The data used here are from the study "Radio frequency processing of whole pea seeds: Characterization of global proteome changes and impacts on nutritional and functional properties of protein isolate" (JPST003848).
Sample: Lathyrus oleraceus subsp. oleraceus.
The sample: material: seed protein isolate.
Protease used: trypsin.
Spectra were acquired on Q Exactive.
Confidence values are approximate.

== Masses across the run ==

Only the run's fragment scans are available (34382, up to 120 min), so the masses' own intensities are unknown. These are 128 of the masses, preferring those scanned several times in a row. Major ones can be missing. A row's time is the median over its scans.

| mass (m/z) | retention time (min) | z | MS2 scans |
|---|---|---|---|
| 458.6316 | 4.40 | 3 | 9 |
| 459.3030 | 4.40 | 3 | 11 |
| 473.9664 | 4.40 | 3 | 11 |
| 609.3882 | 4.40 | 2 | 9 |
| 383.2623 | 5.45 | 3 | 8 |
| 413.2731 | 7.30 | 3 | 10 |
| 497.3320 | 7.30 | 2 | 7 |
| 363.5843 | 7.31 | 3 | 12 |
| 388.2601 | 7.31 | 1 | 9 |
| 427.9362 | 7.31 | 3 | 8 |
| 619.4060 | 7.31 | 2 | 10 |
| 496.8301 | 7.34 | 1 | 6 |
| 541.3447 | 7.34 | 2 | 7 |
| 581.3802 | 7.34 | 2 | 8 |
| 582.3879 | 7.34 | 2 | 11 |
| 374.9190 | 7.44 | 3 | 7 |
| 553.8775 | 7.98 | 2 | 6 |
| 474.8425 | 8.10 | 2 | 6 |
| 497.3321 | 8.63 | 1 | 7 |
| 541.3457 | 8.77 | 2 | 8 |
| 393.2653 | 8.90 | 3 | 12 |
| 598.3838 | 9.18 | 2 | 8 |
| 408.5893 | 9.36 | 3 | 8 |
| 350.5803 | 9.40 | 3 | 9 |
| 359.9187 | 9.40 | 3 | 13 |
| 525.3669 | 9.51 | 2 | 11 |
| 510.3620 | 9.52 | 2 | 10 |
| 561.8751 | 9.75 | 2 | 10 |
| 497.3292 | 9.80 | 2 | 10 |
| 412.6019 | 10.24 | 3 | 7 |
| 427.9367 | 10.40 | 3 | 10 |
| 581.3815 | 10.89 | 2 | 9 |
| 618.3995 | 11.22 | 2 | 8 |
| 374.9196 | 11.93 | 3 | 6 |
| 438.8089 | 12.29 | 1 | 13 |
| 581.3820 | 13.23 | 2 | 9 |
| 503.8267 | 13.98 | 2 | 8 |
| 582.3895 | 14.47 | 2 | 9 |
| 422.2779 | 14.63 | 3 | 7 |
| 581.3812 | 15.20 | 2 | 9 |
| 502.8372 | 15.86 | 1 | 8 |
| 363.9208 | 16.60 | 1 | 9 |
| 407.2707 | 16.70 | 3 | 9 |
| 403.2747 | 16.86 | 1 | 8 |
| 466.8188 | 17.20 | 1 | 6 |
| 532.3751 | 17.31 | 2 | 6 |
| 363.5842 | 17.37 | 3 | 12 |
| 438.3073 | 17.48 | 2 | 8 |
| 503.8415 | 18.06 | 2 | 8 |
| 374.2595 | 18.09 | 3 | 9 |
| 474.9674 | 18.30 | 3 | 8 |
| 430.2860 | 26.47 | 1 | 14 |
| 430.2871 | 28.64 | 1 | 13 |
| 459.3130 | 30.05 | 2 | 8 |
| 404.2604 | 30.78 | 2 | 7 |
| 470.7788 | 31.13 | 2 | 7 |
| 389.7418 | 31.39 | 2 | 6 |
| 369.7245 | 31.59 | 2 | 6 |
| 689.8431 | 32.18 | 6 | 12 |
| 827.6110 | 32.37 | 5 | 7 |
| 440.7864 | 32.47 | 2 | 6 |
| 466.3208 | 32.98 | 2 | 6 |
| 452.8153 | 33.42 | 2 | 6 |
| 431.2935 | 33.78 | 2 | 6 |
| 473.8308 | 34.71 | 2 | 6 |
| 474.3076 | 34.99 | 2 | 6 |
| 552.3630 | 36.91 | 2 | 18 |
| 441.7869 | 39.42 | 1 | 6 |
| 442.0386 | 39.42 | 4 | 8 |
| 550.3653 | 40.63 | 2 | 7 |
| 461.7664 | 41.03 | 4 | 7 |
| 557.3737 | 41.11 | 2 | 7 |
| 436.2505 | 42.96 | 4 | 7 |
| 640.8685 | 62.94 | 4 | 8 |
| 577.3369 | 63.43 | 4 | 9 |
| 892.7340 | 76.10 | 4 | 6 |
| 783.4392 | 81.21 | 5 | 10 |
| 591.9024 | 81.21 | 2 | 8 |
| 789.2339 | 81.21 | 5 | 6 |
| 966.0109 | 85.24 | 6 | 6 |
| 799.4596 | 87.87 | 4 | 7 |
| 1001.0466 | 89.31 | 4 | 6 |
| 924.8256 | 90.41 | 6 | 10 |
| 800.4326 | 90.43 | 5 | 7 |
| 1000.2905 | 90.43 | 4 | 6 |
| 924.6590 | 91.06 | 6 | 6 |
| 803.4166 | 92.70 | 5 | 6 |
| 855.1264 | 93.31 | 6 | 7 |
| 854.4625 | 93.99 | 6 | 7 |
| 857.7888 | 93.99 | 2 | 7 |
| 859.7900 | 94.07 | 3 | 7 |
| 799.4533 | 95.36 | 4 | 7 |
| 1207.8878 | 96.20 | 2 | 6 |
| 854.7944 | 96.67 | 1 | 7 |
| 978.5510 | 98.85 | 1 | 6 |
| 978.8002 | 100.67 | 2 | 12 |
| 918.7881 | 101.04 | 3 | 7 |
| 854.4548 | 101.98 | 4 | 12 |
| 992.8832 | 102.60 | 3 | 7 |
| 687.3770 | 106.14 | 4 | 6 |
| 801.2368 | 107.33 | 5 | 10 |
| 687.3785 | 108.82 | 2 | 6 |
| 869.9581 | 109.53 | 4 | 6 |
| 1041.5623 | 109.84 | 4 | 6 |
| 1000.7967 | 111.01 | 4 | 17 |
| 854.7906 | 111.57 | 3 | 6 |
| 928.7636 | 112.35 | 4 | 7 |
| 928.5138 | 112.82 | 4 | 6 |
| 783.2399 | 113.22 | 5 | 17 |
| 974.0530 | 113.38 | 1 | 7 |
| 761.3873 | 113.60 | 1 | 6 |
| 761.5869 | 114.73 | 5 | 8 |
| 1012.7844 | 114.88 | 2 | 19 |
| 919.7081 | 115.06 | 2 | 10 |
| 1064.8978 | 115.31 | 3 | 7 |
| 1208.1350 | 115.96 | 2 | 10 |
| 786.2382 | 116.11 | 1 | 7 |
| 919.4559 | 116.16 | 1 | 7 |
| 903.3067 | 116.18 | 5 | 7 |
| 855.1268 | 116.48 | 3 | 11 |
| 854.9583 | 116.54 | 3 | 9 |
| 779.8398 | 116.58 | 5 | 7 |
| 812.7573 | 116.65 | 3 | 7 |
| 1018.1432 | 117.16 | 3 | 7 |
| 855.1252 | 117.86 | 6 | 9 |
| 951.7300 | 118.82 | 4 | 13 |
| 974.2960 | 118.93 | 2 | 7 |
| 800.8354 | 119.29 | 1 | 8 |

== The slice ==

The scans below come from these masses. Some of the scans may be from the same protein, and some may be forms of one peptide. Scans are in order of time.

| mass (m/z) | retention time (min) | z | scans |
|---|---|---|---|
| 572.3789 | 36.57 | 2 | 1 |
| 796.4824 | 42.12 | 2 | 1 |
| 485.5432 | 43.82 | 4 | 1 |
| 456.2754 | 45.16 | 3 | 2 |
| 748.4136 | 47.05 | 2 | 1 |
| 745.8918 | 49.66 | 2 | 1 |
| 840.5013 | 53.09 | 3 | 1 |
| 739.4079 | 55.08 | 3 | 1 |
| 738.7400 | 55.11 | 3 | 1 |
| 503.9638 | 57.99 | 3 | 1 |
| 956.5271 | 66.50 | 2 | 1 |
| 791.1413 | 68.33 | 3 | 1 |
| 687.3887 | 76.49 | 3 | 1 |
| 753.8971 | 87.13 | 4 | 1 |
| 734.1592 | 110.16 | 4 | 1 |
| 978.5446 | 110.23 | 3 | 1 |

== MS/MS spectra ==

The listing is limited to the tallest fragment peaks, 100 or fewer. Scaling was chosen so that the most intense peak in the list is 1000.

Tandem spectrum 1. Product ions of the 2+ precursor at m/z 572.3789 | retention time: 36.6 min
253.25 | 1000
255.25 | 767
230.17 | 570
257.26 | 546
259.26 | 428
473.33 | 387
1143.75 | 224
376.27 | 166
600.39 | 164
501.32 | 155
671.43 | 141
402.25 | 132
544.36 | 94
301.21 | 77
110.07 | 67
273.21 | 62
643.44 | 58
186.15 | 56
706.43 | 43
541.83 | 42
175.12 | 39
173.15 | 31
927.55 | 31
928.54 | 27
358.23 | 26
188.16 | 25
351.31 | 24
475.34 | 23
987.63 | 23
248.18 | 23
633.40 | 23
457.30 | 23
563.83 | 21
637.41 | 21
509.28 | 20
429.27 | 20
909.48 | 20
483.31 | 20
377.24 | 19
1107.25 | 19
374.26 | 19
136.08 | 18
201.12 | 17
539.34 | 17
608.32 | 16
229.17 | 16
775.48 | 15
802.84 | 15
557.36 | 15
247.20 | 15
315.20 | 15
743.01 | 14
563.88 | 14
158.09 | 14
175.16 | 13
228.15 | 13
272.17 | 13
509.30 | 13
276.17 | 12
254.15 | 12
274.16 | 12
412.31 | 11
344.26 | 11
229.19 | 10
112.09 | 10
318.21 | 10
Likeliest peptide: [+229.1629]-ATVVAPK[+229.1629] - confident
Protein: 20 kDa chaperonin, chloroplastic (KIW84_013778, A0A9D5GY82)
Marked peaks:
376.27 y1 +K[+229.1629]
473.33 y2 +P
544.36 y3 +A
643.44 y4 +V
301.21 b1 +[+229.1629]-A
402.25 b2 +T
501.32 b3 +V
600.39 b4 +V
671.43 b5 +A
483.31 b3-18
273.21 a1
374.26 a2
1143.75 parent
230.17 whole tag

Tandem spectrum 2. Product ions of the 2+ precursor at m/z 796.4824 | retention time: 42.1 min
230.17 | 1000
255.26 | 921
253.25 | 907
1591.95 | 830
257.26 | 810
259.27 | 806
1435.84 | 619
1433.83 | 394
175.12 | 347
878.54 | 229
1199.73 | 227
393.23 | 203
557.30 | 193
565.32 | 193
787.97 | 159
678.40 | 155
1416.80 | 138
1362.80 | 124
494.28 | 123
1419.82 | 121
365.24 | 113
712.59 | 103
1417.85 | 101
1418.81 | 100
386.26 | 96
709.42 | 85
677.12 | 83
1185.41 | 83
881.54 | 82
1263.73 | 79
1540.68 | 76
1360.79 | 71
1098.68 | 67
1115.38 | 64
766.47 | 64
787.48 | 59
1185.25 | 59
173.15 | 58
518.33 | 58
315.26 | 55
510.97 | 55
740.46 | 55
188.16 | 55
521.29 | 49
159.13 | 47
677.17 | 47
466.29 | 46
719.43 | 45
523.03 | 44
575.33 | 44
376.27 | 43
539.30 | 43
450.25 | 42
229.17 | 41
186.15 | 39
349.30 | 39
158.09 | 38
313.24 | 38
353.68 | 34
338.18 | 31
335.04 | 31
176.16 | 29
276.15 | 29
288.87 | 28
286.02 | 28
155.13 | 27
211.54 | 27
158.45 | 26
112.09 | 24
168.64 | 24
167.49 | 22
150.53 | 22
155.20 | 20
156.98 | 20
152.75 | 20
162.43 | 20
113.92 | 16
Likeliest peptide: [+229.1629]-YTAIK[+229.1629]PLGDR - confident
Protein: 20 kDa chaperonin, chloroplastic (KIW84_013778, A0A9D5GY82)
Marked peaks:
175.12 y1 +R
557.30 y5
1098.68 y8 +AIK[+229.1629]
1199.73 y9 +T
393.23 b1 +[+229.1629]-Y
494.28 b2 +T
565.32 b3 +A
678.40 b4 +I
518.33 b5^2 +K[+229.1629]
1417.85 b9
709.42 b9^2
158.09 y1-17
539.30 y5-18
365.24 a1
466.29 a2
787.48 parent-18^2
787.97 parent-17^2
1591.95 parent
112.09 imm. R-17
230.17 whole tag

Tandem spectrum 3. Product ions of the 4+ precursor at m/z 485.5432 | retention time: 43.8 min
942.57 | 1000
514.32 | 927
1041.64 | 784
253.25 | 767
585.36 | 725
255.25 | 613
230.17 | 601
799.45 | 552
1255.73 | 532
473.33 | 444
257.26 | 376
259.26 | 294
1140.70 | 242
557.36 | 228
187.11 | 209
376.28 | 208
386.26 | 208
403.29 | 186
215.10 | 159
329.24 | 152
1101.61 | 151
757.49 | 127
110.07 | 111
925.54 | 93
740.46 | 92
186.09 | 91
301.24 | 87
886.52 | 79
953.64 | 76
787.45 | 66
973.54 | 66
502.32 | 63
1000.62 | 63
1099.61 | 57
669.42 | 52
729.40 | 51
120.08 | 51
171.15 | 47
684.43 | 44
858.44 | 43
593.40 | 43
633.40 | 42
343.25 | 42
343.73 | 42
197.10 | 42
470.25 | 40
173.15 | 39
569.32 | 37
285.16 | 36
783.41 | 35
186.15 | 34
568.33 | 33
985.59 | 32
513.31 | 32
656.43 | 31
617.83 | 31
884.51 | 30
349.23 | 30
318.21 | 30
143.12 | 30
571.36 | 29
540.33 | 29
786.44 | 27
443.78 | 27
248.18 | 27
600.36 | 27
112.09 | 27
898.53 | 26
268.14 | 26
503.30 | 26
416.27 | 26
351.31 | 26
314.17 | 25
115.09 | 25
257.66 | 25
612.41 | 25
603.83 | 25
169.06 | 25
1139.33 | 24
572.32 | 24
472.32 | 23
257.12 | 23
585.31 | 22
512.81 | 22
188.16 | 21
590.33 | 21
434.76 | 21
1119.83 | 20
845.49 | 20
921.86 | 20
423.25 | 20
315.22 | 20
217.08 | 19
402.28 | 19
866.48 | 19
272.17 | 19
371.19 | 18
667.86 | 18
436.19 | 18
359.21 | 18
Likeliest peptide: [+229.1629]-VGQAVDVVGQAGRPK[+229.1629] - confident
Protein: 26S proteasome non-ATPase regulatory subunit 2 homolog (KIW84_073756, A0A9D4VQC8)
Marked peaks:
376.28 y1 +K[+229.1629]
473.33 y2 +P
315.22 y3^2 +R
343.73 y4^2 +G
757.49 y5 +A
942.57 y7 +GQ
1041.64 y8 +V
1140.70 y9 +V
1255.73 y10 +D
329.24 b1 +[+229.1629]-V
386.26 b2 +G
514.32 b3 +Q
585.36 b4 +A
684.43 b5 +V
799.45 b6 +D
898.53 b7 +V
612.41 y3-17
669.42 y4-17
740.46 y5-17
434.76 y6-17^2
925.54 y7-17
512.81 y8-17^2
568.33 b4-17
301.24 a1
557.36 a4
656.43 a5
186.09 int. GQ
187.11 int. VD-28
215.10 int. VD
257.12 int. GQA
285.16 int. VGQ
314.17 int. VDV
371.19 int. DVVG
112.09 imm. R-17
230.17 whole tag

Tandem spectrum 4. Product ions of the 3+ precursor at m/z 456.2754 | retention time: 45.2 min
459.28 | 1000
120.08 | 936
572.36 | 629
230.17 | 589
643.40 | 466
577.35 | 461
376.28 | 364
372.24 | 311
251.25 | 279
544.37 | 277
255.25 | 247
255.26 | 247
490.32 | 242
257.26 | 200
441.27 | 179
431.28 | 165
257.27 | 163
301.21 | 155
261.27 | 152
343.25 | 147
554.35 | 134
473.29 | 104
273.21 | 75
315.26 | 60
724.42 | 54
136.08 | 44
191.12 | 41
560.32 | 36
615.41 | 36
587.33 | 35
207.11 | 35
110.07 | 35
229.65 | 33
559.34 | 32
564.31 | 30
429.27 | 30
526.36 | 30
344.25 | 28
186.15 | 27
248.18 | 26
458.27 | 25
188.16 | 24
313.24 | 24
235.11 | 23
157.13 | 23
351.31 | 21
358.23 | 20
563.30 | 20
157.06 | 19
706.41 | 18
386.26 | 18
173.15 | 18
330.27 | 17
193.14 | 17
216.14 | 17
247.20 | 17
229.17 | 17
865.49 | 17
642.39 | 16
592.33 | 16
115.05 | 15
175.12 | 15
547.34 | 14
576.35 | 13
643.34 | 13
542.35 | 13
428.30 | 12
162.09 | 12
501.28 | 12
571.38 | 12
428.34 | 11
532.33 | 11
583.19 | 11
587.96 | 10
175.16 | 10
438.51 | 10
Likeliest peptide: [+229.1629]-AASIAFSNK[+229.1629] - confident
Protein: ATP-dependent (S)-NAD(P)H-hydrate dehydratase (KIW84_014939, A0A9D5H090)
Marked peaks:
376.28 y1 +K[+229.1629]
490.32 y2 +N
577.35 y3 +S
724.42 y4 +F
301.21 b1 +[+229.1629]-A
372.24 b2 +A
459.28 b3 +S
572.36 b4 +I
643.40 b5 +A
473.29 y2-17
559.34 y3-18
560.32 y3-17
706.41 y4-18
441.27 b3-18
554.35 b4-18
273.21 a1
344.25 a2
431.28 a3
544.37 a4
615.41 a5
207.11 int. FS-28
235.11 int. FS
120.08 imm. F
230.17 whole tag

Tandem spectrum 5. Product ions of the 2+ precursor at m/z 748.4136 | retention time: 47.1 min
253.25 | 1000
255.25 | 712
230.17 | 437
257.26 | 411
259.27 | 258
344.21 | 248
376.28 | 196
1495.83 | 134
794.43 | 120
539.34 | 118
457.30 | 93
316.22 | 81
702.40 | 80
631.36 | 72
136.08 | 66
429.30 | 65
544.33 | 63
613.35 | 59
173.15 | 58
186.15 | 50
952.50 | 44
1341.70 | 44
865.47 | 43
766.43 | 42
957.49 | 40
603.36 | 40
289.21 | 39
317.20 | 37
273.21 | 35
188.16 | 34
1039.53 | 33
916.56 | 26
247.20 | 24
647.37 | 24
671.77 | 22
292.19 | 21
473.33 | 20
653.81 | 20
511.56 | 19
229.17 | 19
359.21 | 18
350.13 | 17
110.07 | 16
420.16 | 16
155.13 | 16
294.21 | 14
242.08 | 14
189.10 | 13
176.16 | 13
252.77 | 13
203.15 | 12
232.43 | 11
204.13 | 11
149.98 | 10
Likeliest peptide: [+229.1629]-NLSSYYYK[+229.1629] - confident
Protein: 26S proteasome non-ATPase regulatory subunit 2 homolog (KIW84_073756, A0A9D4VQC8)
Marked peaks:
376.28 y1 +K[+229.1629]
539.34 y2 +Y
702.40 y3 +Y
865.47 y4 +Y
952.50 y5 +S
1039.53 y6 +S
344.21 b1 +[+229.1629]-N
457.30 b2 +L
544.33 b3 +S
631.36 b4 +S
794.43 b5 +Y
957.49 b6 +Y
613.35 b4-18
316.22 a1
429.30 a2
603.36 a4
766.43 a5
136.08 imm. Y
230.17 whole tag

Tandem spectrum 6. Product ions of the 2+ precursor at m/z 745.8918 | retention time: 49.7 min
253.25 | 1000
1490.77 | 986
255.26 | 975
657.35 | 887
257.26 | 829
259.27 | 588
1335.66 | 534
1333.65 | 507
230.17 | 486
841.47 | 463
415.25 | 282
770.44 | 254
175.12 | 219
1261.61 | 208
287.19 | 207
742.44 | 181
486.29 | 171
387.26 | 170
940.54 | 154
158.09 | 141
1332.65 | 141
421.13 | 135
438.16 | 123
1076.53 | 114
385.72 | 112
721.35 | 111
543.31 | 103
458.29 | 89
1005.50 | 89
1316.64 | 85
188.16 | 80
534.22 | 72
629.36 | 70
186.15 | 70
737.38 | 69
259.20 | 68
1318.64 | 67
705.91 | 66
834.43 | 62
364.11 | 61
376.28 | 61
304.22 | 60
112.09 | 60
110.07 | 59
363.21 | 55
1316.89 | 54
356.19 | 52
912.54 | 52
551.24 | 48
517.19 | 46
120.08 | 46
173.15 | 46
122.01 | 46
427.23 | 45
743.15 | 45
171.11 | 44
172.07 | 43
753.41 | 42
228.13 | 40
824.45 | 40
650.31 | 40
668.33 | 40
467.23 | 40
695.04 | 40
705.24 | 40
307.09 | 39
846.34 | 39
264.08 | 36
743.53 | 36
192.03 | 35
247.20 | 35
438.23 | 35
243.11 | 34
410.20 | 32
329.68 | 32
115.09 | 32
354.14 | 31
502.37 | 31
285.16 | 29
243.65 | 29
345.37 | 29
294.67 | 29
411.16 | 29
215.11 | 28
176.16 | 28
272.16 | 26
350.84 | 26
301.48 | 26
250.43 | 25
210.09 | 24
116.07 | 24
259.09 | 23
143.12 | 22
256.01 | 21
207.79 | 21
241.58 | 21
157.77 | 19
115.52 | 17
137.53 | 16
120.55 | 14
Likeliest peptide: [+229.1629]-GQAGNIAVIGGC[+45.9877]R - fairly confident
Protein: ATP-dependent (S)-NAD(P)H-hydrate dehydratase (KIW84_014939, A0A9D5H090)
Marked peaks:
175.12 y1 +R
438.16 y4 +GGC[+45.9877]
551.24 y5 +I
650.31 y6 +V
721.35 y7 +A
834.43 y8 +I
1005.50 y10 +GN
1076.53 y11 +A
287.19 b1 +[+229.1629]-G
415.25 b2 +Q
486.29 b3 +A
543.31 b4 +G
657.35 b5 +N
770.44 b6 +I
841.47 b7 +A
940.54 b8 +V
158.09 y1-17
307.09 y2-17
364.11 y3-17
421.13 y4-17
534.22 y5-17
753.41 b6-17
824.45 b7-17
259.20 a1
387.26 a2
458.29 a3
629.36 a5
742.44 a6
912.54 a8
737.38 parent-17^2
1490.77 parent
228.13 int. IGG
243.11 int. AGN
285.16 int. GNI
356.19 int. AGNI
112.09 imm. R-17
230.17 whole tag

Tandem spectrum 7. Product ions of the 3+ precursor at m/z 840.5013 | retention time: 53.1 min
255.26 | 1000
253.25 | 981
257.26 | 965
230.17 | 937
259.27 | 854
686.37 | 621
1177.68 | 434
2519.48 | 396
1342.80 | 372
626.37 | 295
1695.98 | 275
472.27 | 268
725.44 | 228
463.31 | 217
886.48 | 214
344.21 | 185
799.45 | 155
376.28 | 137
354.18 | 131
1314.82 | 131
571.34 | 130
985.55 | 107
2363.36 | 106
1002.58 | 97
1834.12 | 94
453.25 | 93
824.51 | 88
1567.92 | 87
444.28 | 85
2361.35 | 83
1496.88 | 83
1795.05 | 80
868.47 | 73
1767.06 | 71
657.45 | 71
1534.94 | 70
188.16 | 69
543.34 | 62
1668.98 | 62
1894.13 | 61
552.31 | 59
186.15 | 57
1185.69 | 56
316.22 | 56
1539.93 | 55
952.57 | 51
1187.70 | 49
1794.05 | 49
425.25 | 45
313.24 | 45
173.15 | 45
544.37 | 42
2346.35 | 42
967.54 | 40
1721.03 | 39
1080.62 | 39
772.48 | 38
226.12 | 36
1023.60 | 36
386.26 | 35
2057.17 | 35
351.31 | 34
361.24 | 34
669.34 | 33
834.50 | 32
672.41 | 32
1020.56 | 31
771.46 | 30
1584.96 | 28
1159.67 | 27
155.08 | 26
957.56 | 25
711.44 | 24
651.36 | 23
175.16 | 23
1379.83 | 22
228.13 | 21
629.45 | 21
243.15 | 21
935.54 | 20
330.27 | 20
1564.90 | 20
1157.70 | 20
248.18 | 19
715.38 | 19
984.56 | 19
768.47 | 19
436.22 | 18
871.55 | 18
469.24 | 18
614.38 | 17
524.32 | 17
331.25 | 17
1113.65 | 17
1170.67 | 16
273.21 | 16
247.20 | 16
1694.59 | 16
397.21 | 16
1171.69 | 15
Likeliest peptide: [+229.1629]-NQVDISVK[+229.1629]PGAQVVYSK[+229.1629] - confident
Protein: 20 kDa chaperonin, chloroplastic (KIW84_013778, A0A9D5GY82)
Marked peaks:
376.28 y1 +K[+229.1629]
463.31 y2 +S
626.37 y3 +Y
725.44 y4 +V
824.51 y5 +V
952.57 y6 +Q
1023.60 y7 +A
1080.62 y8 +G
1177.68 y9 +P
1534.94 y10 +K[+229.1629]
1721.03 y12 +SV
1834.12 y13 +I
344.21 b1 +[+229.1629]-N
472.27 b2 +Q
571.34 b3 +V
686.37 b4 +D
799.45 b5 +I
886.48 b6 +S
985.55 b7 +V
1342.80 b8 +K[+229.1629]
1496.88 b10 +PG
1567.92 b11 +A
1695.98 b12 +Q
1795.05 b13 +V
1894.13 b14 +V
2057.17 b15 +Y
935.54 y6-17
1159.67 y9-18
669.34 b4-17
868.47 b6-18
967.54 b7-18
711.44 b9-18^2
316.22 a1
444.28 a2
543.34 a3
771.46 a5
957.56 a7
1314.82 a8
1539.93 a11
1767.06 a13
834.50 parent-18^3
2519.48 parent
226.12 int. PGA
354.18 int. PGAQ
453.25 int. PGAQV
544.37 int. SVK[+229.1629]
552.31 int. PGAQVV
657.45 int. ISVK[+229.1629]
230.17 whole tag

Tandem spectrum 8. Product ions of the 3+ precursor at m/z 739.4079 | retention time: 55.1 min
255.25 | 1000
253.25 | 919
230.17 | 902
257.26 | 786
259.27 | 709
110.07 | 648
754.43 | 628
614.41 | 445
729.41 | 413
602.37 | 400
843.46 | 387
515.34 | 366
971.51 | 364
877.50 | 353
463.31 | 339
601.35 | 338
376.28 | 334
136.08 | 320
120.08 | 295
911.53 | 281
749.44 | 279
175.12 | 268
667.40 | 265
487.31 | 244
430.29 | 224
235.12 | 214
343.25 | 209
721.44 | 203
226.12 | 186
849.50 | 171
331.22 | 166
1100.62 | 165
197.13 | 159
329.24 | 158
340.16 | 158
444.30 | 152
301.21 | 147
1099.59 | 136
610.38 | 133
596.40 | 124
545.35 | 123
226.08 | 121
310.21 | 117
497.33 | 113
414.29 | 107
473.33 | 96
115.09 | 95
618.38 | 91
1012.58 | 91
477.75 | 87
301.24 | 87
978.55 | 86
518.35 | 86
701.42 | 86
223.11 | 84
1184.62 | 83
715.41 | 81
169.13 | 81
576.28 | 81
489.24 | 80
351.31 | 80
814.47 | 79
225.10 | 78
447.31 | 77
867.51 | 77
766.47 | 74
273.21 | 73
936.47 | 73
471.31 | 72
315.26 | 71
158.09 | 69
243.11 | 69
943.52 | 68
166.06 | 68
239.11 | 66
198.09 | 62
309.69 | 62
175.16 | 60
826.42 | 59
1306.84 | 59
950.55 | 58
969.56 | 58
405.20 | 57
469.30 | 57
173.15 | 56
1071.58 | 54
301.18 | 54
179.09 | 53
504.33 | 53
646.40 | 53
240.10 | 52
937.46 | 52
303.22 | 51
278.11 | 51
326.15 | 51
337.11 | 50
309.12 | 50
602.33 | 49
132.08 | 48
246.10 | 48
Likeliest peptide: [+229.1629]-TITGFQTHSTPVLLAAGDR picked at isotope +2 - confident
Protein: 26S proteasome non-ATPase regulatory subunit 2 homolog (KIW84_073756, A0A9D4VQC8)
Marked peaks:
175.12 y1 +R
489.24 y5
602.33 y6 +L
715.41 y7 +L
814.47 y8 +V
911.53 y9 +P
1012.58 y10 +T
331.22 b1 +[+229.1629]-T
444.30 b2 +I
545.35 b3 +T
602.37 b4 +G
749.44 b5 +F
877.50 b6 +Q
978.55 b7 +T
158.09 y1-17
1184.62 b9-18
303.22 a1
721.44 a5
849.50 a6
950.55 a7
310.21 int. PVL
326.15 int. THS
110.07 imm. H
120.08 imm. F
230.17 whole tag

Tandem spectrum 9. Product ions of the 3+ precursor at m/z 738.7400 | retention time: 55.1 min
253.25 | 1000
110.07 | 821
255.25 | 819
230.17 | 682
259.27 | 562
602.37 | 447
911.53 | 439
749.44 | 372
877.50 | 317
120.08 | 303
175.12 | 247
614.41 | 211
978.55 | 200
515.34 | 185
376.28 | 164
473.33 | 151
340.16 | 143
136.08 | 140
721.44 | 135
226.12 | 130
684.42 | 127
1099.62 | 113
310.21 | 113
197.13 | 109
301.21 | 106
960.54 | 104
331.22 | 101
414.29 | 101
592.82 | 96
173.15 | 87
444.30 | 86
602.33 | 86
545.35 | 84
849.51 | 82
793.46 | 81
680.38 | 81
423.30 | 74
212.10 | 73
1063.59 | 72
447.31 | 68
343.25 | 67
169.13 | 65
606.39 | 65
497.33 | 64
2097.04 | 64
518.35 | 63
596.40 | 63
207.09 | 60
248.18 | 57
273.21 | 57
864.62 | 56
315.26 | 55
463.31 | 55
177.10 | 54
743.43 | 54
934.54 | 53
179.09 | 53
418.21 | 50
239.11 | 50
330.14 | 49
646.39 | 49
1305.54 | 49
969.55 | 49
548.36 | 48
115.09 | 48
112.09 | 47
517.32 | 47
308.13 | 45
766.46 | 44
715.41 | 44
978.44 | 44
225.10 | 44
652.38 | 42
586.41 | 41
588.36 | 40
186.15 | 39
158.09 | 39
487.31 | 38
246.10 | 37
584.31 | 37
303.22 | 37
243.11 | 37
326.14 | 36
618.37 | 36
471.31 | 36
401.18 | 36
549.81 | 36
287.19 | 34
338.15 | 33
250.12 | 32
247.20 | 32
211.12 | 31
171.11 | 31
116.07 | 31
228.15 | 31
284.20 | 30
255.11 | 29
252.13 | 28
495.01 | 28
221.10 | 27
Likeliest peptide: [+229.1629]-TITGFQTHSTPVLLAAGDR - confident
Protein: 26S proteasome non-ATPase regulatory subunit 2 homolog (KIW84_073756, A0A9D4VQC8)
Marked peaks:
175.12 y1 +R
418.21 y4 +AGD
602.33 y6 +LA
715.41 y7 +L
911.53 y9 +PV
1099.62 y11 +ST
331.22 b1 +[+229.1629]-T
444.30 b2 +I
545.35 b3 +T
602.37 b4 +G
749.44 b5 +F
877.50 b6 +Q
978.55 b7 +T
934.54 b16^2
158.09 y1-17
330.14 y3-17
401.18 y4-17
584.31 y6-18
960.54 b7-18
592.82 b9-18^2
303.22 a1
721.44 a5
849.51 a6
308.13 int. THS-18
310.21 int. PVL
326.14 int. THS
423.30 int. PVLL
110.07 imm. H
112.09 imm. R-17
120.08 imm. F
230.17 whole tag

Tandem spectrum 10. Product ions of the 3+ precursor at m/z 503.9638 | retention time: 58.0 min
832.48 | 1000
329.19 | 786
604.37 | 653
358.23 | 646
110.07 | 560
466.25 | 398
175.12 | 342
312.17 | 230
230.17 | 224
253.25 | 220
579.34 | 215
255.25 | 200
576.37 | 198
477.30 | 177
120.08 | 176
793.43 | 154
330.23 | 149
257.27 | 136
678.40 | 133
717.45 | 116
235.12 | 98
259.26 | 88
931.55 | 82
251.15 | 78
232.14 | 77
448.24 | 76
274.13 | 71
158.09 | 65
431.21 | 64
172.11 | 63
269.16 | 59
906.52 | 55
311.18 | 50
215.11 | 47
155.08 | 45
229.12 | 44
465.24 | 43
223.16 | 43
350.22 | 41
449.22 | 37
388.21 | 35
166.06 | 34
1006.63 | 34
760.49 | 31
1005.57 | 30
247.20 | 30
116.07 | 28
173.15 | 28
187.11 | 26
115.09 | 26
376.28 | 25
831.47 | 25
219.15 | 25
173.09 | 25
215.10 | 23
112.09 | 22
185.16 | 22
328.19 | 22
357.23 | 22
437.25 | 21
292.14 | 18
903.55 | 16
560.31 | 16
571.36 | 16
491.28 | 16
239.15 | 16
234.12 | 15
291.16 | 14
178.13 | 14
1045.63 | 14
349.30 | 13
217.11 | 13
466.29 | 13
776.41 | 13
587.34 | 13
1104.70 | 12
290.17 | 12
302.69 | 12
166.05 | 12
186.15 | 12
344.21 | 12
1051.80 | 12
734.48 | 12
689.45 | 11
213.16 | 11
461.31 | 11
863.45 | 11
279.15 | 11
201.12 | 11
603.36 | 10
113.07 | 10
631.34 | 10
Likeliest peptide: [+229.1629]-QFVIDVLHPGR - confident
Protein: 40S ribosomal protein S24 (KIW84_063972, A0A9D4WAW9)
Marked peaks:
175.12 y1 +R
232.14 y2 +G
329.19 y3 +P
466.25 y4 +H
579.34 y5 +L
290.17 y5^2
678.40 y6 +V
793.43 y7 +D
906.52 y8 +I
358.23 b1 +[+229.1629]-Q
604.37 b3 +FV
717.45 b4 +I
832.48 b5 +D
931.55 b6 +V
158.09 y1-17
215.11 y2-17
311.18 y3-18
312.17 y3-17
448.24 y4-18
449.22 y4-17
776.41 y7-17
587.34 b3-17
330.23 a1
477.30 a2
576.37 a3
689.45 a4
903.55 a6
155.08 int. PG
185.16 int. VI-28
187.11 int. DV-28
201.12 int. ID-28
213.16 int. VI
215.10 int. DV
223.16 int. LH-28
229.12 int. ID
235.12 int. HP
251.15 int. LH
292.14 int. HPG
328.19 int. VID
350.22 int. VLH
465.24 int. DVLH
110.07 imm. H
112.09 imm. R-17
120.08 imm. F
230.17 whole tag

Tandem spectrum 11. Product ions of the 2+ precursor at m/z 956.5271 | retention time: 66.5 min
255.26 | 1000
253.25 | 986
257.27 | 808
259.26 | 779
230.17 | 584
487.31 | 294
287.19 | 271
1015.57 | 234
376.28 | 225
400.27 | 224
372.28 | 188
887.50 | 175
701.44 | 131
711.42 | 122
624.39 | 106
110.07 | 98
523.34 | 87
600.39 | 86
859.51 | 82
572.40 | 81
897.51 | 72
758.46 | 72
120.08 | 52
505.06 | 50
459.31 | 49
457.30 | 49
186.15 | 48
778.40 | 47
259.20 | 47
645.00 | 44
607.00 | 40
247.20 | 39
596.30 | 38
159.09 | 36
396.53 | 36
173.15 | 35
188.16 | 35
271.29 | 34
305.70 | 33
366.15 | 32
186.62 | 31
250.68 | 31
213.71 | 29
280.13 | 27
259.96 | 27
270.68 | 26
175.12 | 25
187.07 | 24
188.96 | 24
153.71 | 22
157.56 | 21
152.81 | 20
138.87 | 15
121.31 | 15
Likeliest peptide: [+229.1629]-GISLTGEQWSTFK[+229.1629] - fairly confident
Protein: DEK-C domain-containing protein (KIW84_070700, A0A9D4ZUT0)
Marked peaks:
376.28 y1 +K[+229.1629]
523.34 y2 +F
624.39 y3 +T
711.42 y4 +S
897.51 y5 +W
287.19 b1 +[+229.1629]-G
400.27 b2 +I
487.31 b3 +S
600.39 b4 +L
701.44 b5 +T
758.46 b6 +G
887.50 b7 +E
1015.57 b8 +Q
259.20 a1
372.28 a2
459.31 a3
572.40 a4
859.51 a7
120.08 imm. F
159.09 imm. W
230.17 whole tag

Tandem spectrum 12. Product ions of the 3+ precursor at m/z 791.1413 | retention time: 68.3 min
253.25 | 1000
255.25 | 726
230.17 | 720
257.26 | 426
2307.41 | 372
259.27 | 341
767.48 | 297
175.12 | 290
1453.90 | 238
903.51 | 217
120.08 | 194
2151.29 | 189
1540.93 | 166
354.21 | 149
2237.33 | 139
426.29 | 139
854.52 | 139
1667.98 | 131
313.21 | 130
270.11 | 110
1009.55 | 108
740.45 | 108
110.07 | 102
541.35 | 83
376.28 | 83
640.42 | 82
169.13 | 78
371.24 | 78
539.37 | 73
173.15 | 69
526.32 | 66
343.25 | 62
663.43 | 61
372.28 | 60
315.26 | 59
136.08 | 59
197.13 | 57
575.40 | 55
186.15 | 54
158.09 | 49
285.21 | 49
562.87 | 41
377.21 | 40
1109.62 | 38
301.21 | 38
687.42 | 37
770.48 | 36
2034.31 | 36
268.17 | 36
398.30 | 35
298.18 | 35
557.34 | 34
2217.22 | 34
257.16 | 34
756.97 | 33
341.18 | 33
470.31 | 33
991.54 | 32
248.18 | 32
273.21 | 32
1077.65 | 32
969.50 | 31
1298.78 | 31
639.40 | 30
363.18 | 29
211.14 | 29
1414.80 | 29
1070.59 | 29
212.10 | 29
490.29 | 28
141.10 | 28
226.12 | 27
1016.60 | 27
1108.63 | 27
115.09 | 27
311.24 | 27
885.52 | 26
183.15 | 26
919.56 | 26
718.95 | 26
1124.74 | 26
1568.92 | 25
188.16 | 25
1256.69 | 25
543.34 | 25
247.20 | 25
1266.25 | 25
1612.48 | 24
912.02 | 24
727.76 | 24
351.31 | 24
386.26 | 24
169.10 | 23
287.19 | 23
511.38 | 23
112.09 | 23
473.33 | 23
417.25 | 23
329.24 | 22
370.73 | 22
Likeliest peptide: [+229.1629]-M[+15.9949]LLTVDESLK[+229.1629]PLSVPVR - confident
Protein: 26S proteasome non-ATPase regulatory subunit 2 homolog (KIW84_073756, A0A9D4VQC8)
Marked peaks:
175.12 y1 +R
371.24 y3 +PV
470.31 y4 +V
557.34 y5 +S
767.48 y7 +PL
1124.74 y8 +K[+229.1629]
562.87 y8^2
1453.90 y11 +ESL
1568.92 y12 +D
1667.98 y13 +V
377.21 b1 +[+229.1629]-M[+15.9949]
490.29 b2 +L
158.09 y1-17
257.16 y2-17
354.21 y3-17
426.29 b2-64
539.37 b3-64
640.42 b4-64
854.52 b6-64
1070.59 b8-64
1540.93 b10-64
112.09 imm. R-17
230.17 whole tag

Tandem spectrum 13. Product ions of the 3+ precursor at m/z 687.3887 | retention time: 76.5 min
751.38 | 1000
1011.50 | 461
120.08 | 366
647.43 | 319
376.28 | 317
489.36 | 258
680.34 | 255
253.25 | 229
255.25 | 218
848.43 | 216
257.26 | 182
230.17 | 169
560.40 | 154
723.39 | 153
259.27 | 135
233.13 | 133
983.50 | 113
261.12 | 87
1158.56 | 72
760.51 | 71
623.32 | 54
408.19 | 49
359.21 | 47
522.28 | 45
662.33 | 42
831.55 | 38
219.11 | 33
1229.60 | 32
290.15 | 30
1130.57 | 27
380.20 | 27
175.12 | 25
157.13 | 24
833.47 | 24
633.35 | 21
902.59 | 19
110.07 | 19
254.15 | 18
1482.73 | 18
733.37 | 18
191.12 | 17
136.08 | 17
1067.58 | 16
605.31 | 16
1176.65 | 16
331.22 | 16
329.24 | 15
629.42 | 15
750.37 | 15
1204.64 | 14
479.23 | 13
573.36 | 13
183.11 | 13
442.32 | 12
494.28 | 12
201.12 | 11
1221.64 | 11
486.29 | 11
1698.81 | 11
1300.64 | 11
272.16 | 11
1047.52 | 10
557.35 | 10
Likeliest peptide: [+229.1629]-EYTGAPYFAAISALK[+229.1629] - confident
Protein: ATP-dependent (S)-NAD(P)H-hydrate dehydratase (KIW84_014939, A0A9D5H090)
Marked peaks:
376.28 y1 +K[+229.1629]
489.36 y2 +L
560.40 y3 +A
647.43 y4 +S
760.51 y5 +I
831.55 y6 +A
902.59 y7 +A
359.21 b1 +[+229.1629]-E
522.28 b2 +Y
623.32 b3 +T
680.34 b4 +G
751.38 b5 +A
848.43 b6 +P
1011.50 b7 +Y
1158.56 b8 +F
1229.60 b9 +A
1300.64 b10 +A
629.42 y4-18
605.31 b3-18
662.33 b4-18
733.37 b5-18
331.22 a1
494.28 a2
723.39 a5
983.50 a7
1130.57 a8
183.11 int. IS-18
191.12 int. FA-28
201.12 int. IS
219.11 int. FA
233.13 int. PY-28
254.15 int. AIS-18
261.12 int. PY
272.16 int. AIS
408.19 int. PYF
479.23 int. APYF
120.08 imm. F
136.08 imm. Y
230.17 whole tag

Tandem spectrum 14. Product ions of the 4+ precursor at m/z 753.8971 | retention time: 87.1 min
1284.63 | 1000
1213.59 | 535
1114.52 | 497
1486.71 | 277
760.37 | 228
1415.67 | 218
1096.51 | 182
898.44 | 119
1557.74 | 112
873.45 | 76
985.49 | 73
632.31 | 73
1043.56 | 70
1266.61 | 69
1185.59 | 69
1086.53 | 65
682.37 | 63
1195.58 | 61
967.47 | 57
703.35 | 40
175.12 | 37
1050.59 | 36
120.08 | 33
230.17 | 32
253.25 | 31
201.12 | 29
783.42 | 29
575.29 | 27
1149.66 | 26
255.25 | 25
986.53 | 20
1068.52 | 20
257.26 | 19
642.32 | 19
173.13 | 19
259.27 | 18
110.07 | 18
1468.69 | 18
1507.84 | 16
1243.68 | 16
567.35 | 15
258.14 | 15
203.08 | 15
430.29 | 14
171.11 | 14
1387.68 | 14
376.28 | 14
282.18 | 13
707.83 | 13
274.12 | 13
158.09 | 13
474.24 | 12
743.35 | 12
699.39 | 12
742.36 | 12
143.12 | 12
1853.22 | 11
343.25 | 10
Likeliest peptide: [+229.1629]-LSHDTDSEVAMAAVISLGLIGAGTNNAR - confident
Protein: 26S proteasome non-ATPase regulatory subunit 2 homolog (KIW84_073756, A0A9D4VQC8)
Marked peaks:
175.12 y1 +R
474.24 y4 +NNA
575.29 y5 +T
632.31 y6 +G
703.35 y7 +A
760.37 y8 +G
873.45 y9 +I
986.53 y10 +L
1043.56 y11 +G
1243.68 y13 +SL
343.25 b1 +[+229.1629]-L
430.29 b2 +S
567.35 b3 +H
682.37 b4 +D
783.42 b5 +T
898.44 b6 +D
985.49 b7 +S
1114.52 b8 +E
1213.59 b9 +V
1284.63 b10 +A
1415.67 b11 +M
1486.71 b12 +A
1557.74 b13 +A
158.09 y1-17
742.36 y8-18
743.35 y8-17
967.47 b7-18
1096.51 b8-18
1195.58 b9-18
1266.61 b10-18
1468.69 b12-18
1086.53 a8
1185.59 a9
1387.68 a11
143.12 int. VA-28
171.11 int. VA
173.13 int. IS-28
201.12 int. IS
203.08 int. AM
258.14 int. SLG
274.12 int. AMA
110.07 imm. H
230.17 whole tag

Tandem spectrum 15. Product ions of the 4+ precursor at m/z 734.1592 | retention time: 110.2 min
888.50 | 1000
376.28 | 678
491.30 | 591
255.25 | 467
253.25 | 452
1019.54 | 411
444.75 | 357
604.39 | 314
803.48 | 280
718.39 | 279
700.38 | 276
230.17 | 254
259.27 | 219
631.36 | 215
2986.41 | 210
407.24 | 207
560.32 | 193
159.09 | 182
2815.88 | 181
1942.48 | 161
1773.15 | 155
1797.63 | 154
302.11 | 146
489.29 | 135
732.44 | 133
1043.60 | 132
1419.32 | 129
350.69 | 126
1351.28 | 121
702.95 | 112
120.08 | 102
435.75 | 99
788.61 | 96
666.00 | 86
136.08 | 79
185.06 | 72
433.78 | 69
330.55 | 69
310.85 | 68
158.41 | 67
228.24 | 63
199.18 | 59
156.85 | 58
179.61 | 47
Likeliest peptide: [+229.1629]-TSAAASLGMILLWDVDSGLAQLDK[+229.1629] - fairly confident
Protein: 26S proteasome non-ATPase regulatory subunit 2 homolog (KIW84_073756, A0A9D4VQC8)
Marked peaks:
376.28 y1 +K[+229.1629]
491.30 y2 +D
604.39 y3 +L
732.44 y4 +Q
803.48 y5 +A
489.29 b3 +[+229.1629]-TSA
560.32 b4 +A
631.36 b5 +A
718.39 b6 +S
888.50 b8 +LG
1019.54 b9 +M
1043.60 y8-17
700.38 b6-18
302.11 int. WD
159.09 imm. W
230.17 whole tag

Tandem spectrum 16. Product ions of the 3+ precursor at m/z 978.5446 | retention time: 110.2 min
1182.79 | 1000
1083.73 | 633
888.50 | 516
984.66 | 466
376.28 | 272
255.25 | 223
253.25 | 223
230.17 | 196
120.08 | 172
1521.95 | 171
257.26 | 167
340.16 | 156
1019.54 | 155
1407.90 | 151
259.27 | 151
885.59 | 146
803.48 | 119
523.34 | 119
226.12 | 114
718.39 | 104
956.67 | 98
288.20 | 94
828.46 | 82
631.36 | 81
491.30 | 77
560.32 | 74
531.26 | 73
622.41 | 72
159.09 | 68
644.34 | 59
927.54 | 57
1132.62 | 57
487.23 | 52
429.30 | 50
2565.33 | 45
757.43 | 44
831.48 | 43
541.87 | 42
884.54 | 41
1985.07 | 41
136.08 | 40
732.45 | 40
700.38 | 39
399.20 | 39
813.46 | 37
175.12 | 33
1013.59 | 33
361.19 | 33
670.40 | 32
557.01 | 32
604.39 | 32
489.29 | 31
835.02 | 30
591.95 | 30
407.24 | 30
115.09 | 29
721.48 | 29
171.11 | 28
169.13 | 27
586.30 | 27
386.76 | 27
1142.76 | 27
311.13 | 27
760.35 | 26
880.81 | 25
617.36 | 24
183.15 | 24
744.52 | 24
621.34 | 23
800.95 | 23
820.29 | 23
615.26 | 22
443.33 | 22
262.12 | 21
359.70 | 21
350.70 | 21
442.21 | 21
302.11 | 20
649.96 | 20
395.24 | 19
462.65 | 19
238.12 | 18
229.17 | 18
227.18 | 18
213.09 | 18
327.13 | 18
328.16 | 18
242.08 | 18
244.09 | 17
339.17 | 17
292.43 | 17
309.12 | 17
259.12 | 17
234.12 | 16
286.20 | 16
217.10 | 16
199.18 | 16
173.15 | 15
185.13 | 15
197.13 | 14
The same neutral mass as scan 15, at another charge and at about the same time. Shared peaks include scan 15's b6, b8, b9, y1, y2, y3, y4 and y5.
Likeliest peptide: [+229.1629]-TSAAASLGMILLWDVDSGLAQLDK[+229.1629] - confident
Protein: 26S proteasome non-ATPase regulatory subunit 2 homolog (KIW84_073756, A0A9D4VQC8)
Marked peaks:
376.28 y1 +K[+229.1629]
491.30 y2 +D
604.39 y3 +L
732.45 y4 +Q
803.48 y5 +A
489.29 b3 +[+229.1629]-TSA
560.32 b4 +A
631.36 b5 +A
718.39 b6 +S
831.48 b7 +L
888.50 b8 +G
1019.54 b9 +M
1132.62 b10 +I
700.38 b6-18
813.46 b7-18
159.09 imm. W
230.17 whole tag

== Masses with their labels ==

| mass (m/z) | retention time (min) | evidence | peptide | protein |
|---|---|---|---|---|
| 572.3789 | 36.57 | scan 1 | [+229.1629]-ATVVAPK[+229.1629] | 20 kDa chaperonin, chloroplastic (A0A9D5GY82) |
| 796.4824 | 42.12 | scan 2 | [+229.1629]-YTAIK[+229.1629]PLGDR | 20 kDa chaperonin, chloroplastic (A0A9D5GY82) |
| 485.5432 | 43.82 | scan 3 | [+229.1629]-VGQAVDVVGQAGRPK[+229.1629] | 26S proteasome non-ATPase regulatory subunit 2 homolog (A0A9D4VQC8) |
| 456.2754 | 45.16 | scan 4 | [+229.1629]-AASIAFSNK[+229.1629] | ATP-dependent (S)-NAD(P)H-hydrate dehydratase (A0A9D5H090) |
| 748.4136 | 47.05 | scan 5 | [+229.1629]-NLSSYYYK[+229.1629] | 26S proteasome non-ATPase regulatory subunit 2 homolog (A0A9D4VQC8) |
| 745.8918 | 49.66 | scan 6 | [+229.1629]-GQAGNIAVIGGC[+45.9877]R | ATP-dependent (S)-NAD(P)H-hydrate dehydratase (A0A9D5H090) |
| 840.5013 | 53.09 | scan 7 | [+229.1629]-NQVDISVK[+229.1629]PGAQVVYSK[+229.1629] | 20 kDa chaperonin, chloroplastic (A0A9D5GY82) |
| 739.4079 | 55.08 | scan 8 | [+229.1629]-TITGFQTHSTPVLLAAGDR picked at isotope +2 | 26S proteasome non-ATPase regulatory subunit 2 homolog (A0A9D4VQC8) |
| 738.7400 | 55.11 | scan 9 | [+229.1629]-TITGFQTHSTPVLLAAGDR | 26S proteasome non-ATPase regulatory subunit 2 homolog (A0A9D4VQC8) |
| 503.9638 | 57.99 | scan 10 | [+229.1629]-QFVIDVLHPGR | 40S ribosomal protein S24 (A0A9D4WAW9) |
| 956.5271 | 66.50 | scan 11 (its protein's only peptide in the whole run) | [+229.1629]-GISLTGEQWSTFK[+229.1629] | DEK-C domain-containing protein (A0A9D4ZUT0) (rests on one peptide) |
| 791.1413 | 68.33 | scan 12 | [+229.1629]-M[+15.9949]LLTVDESLK[+229.1629]PLSVPVR | 26S proteasome non-ATPase regulatory subunit 2 homolog (A0A9D4VQC8) |
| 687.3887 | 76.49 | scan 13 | [+229.1629]-EYTGAPYFAAISALK[+229.1629] | ATP-dependent (S)-NAD(P)H-hydrate dehydratase (A0A9D5H090) |
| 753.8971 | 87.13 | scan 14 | [+229.1629]-LSHDTDSEVAMAAVISLGLIGAGTNNAR | 26S proteasome non-ATPase regulatory subunit 2 homolog (A0A9D4VQC8) |
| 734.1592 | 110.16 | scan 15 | [+229.1629]-TSAAASLGMILLWDVDSGLAQLDK[+229.1629] | 26S proteasome non-ATPase regulatory subunit 2 homolog (A0A9D4VQC8) |
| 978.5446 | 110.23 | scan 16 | [+229.1629]-TSAAASLGMILLWDVDSGLAQLDK[+229.1629] | 26S proteasome non-ATPase regulatory subunit 2 homolog (A0A9D4VQC8) |

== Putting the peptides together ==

- Scans 1, 2 and 7: 3 peptides of 20 kDa chaperonin, chloroplastic (KIW84_013778, A0A9D5GY82). These scans cover residues 53-69 and 112-128 of its 254 residues.
- Scans 3, 5, 8, 9, 12, 14, 15 and 16: 6 peptides of 26S proteasome non-ATPase regulatory subunit 2 homolog (KIW84_073756, A0A9D4VQC8). These scans cover residues 408-431, 690-717, 724-731 and 806-856 of its 886 residues.
- Scans 4, 6 and 13: 3 peptides of ATP-dependent (S)-NAD(P)H-hydrate dehydratase (KIW84_014939, A0A9D5H090). These scans cover residues 78-105 and 340-348 of its 376 residues.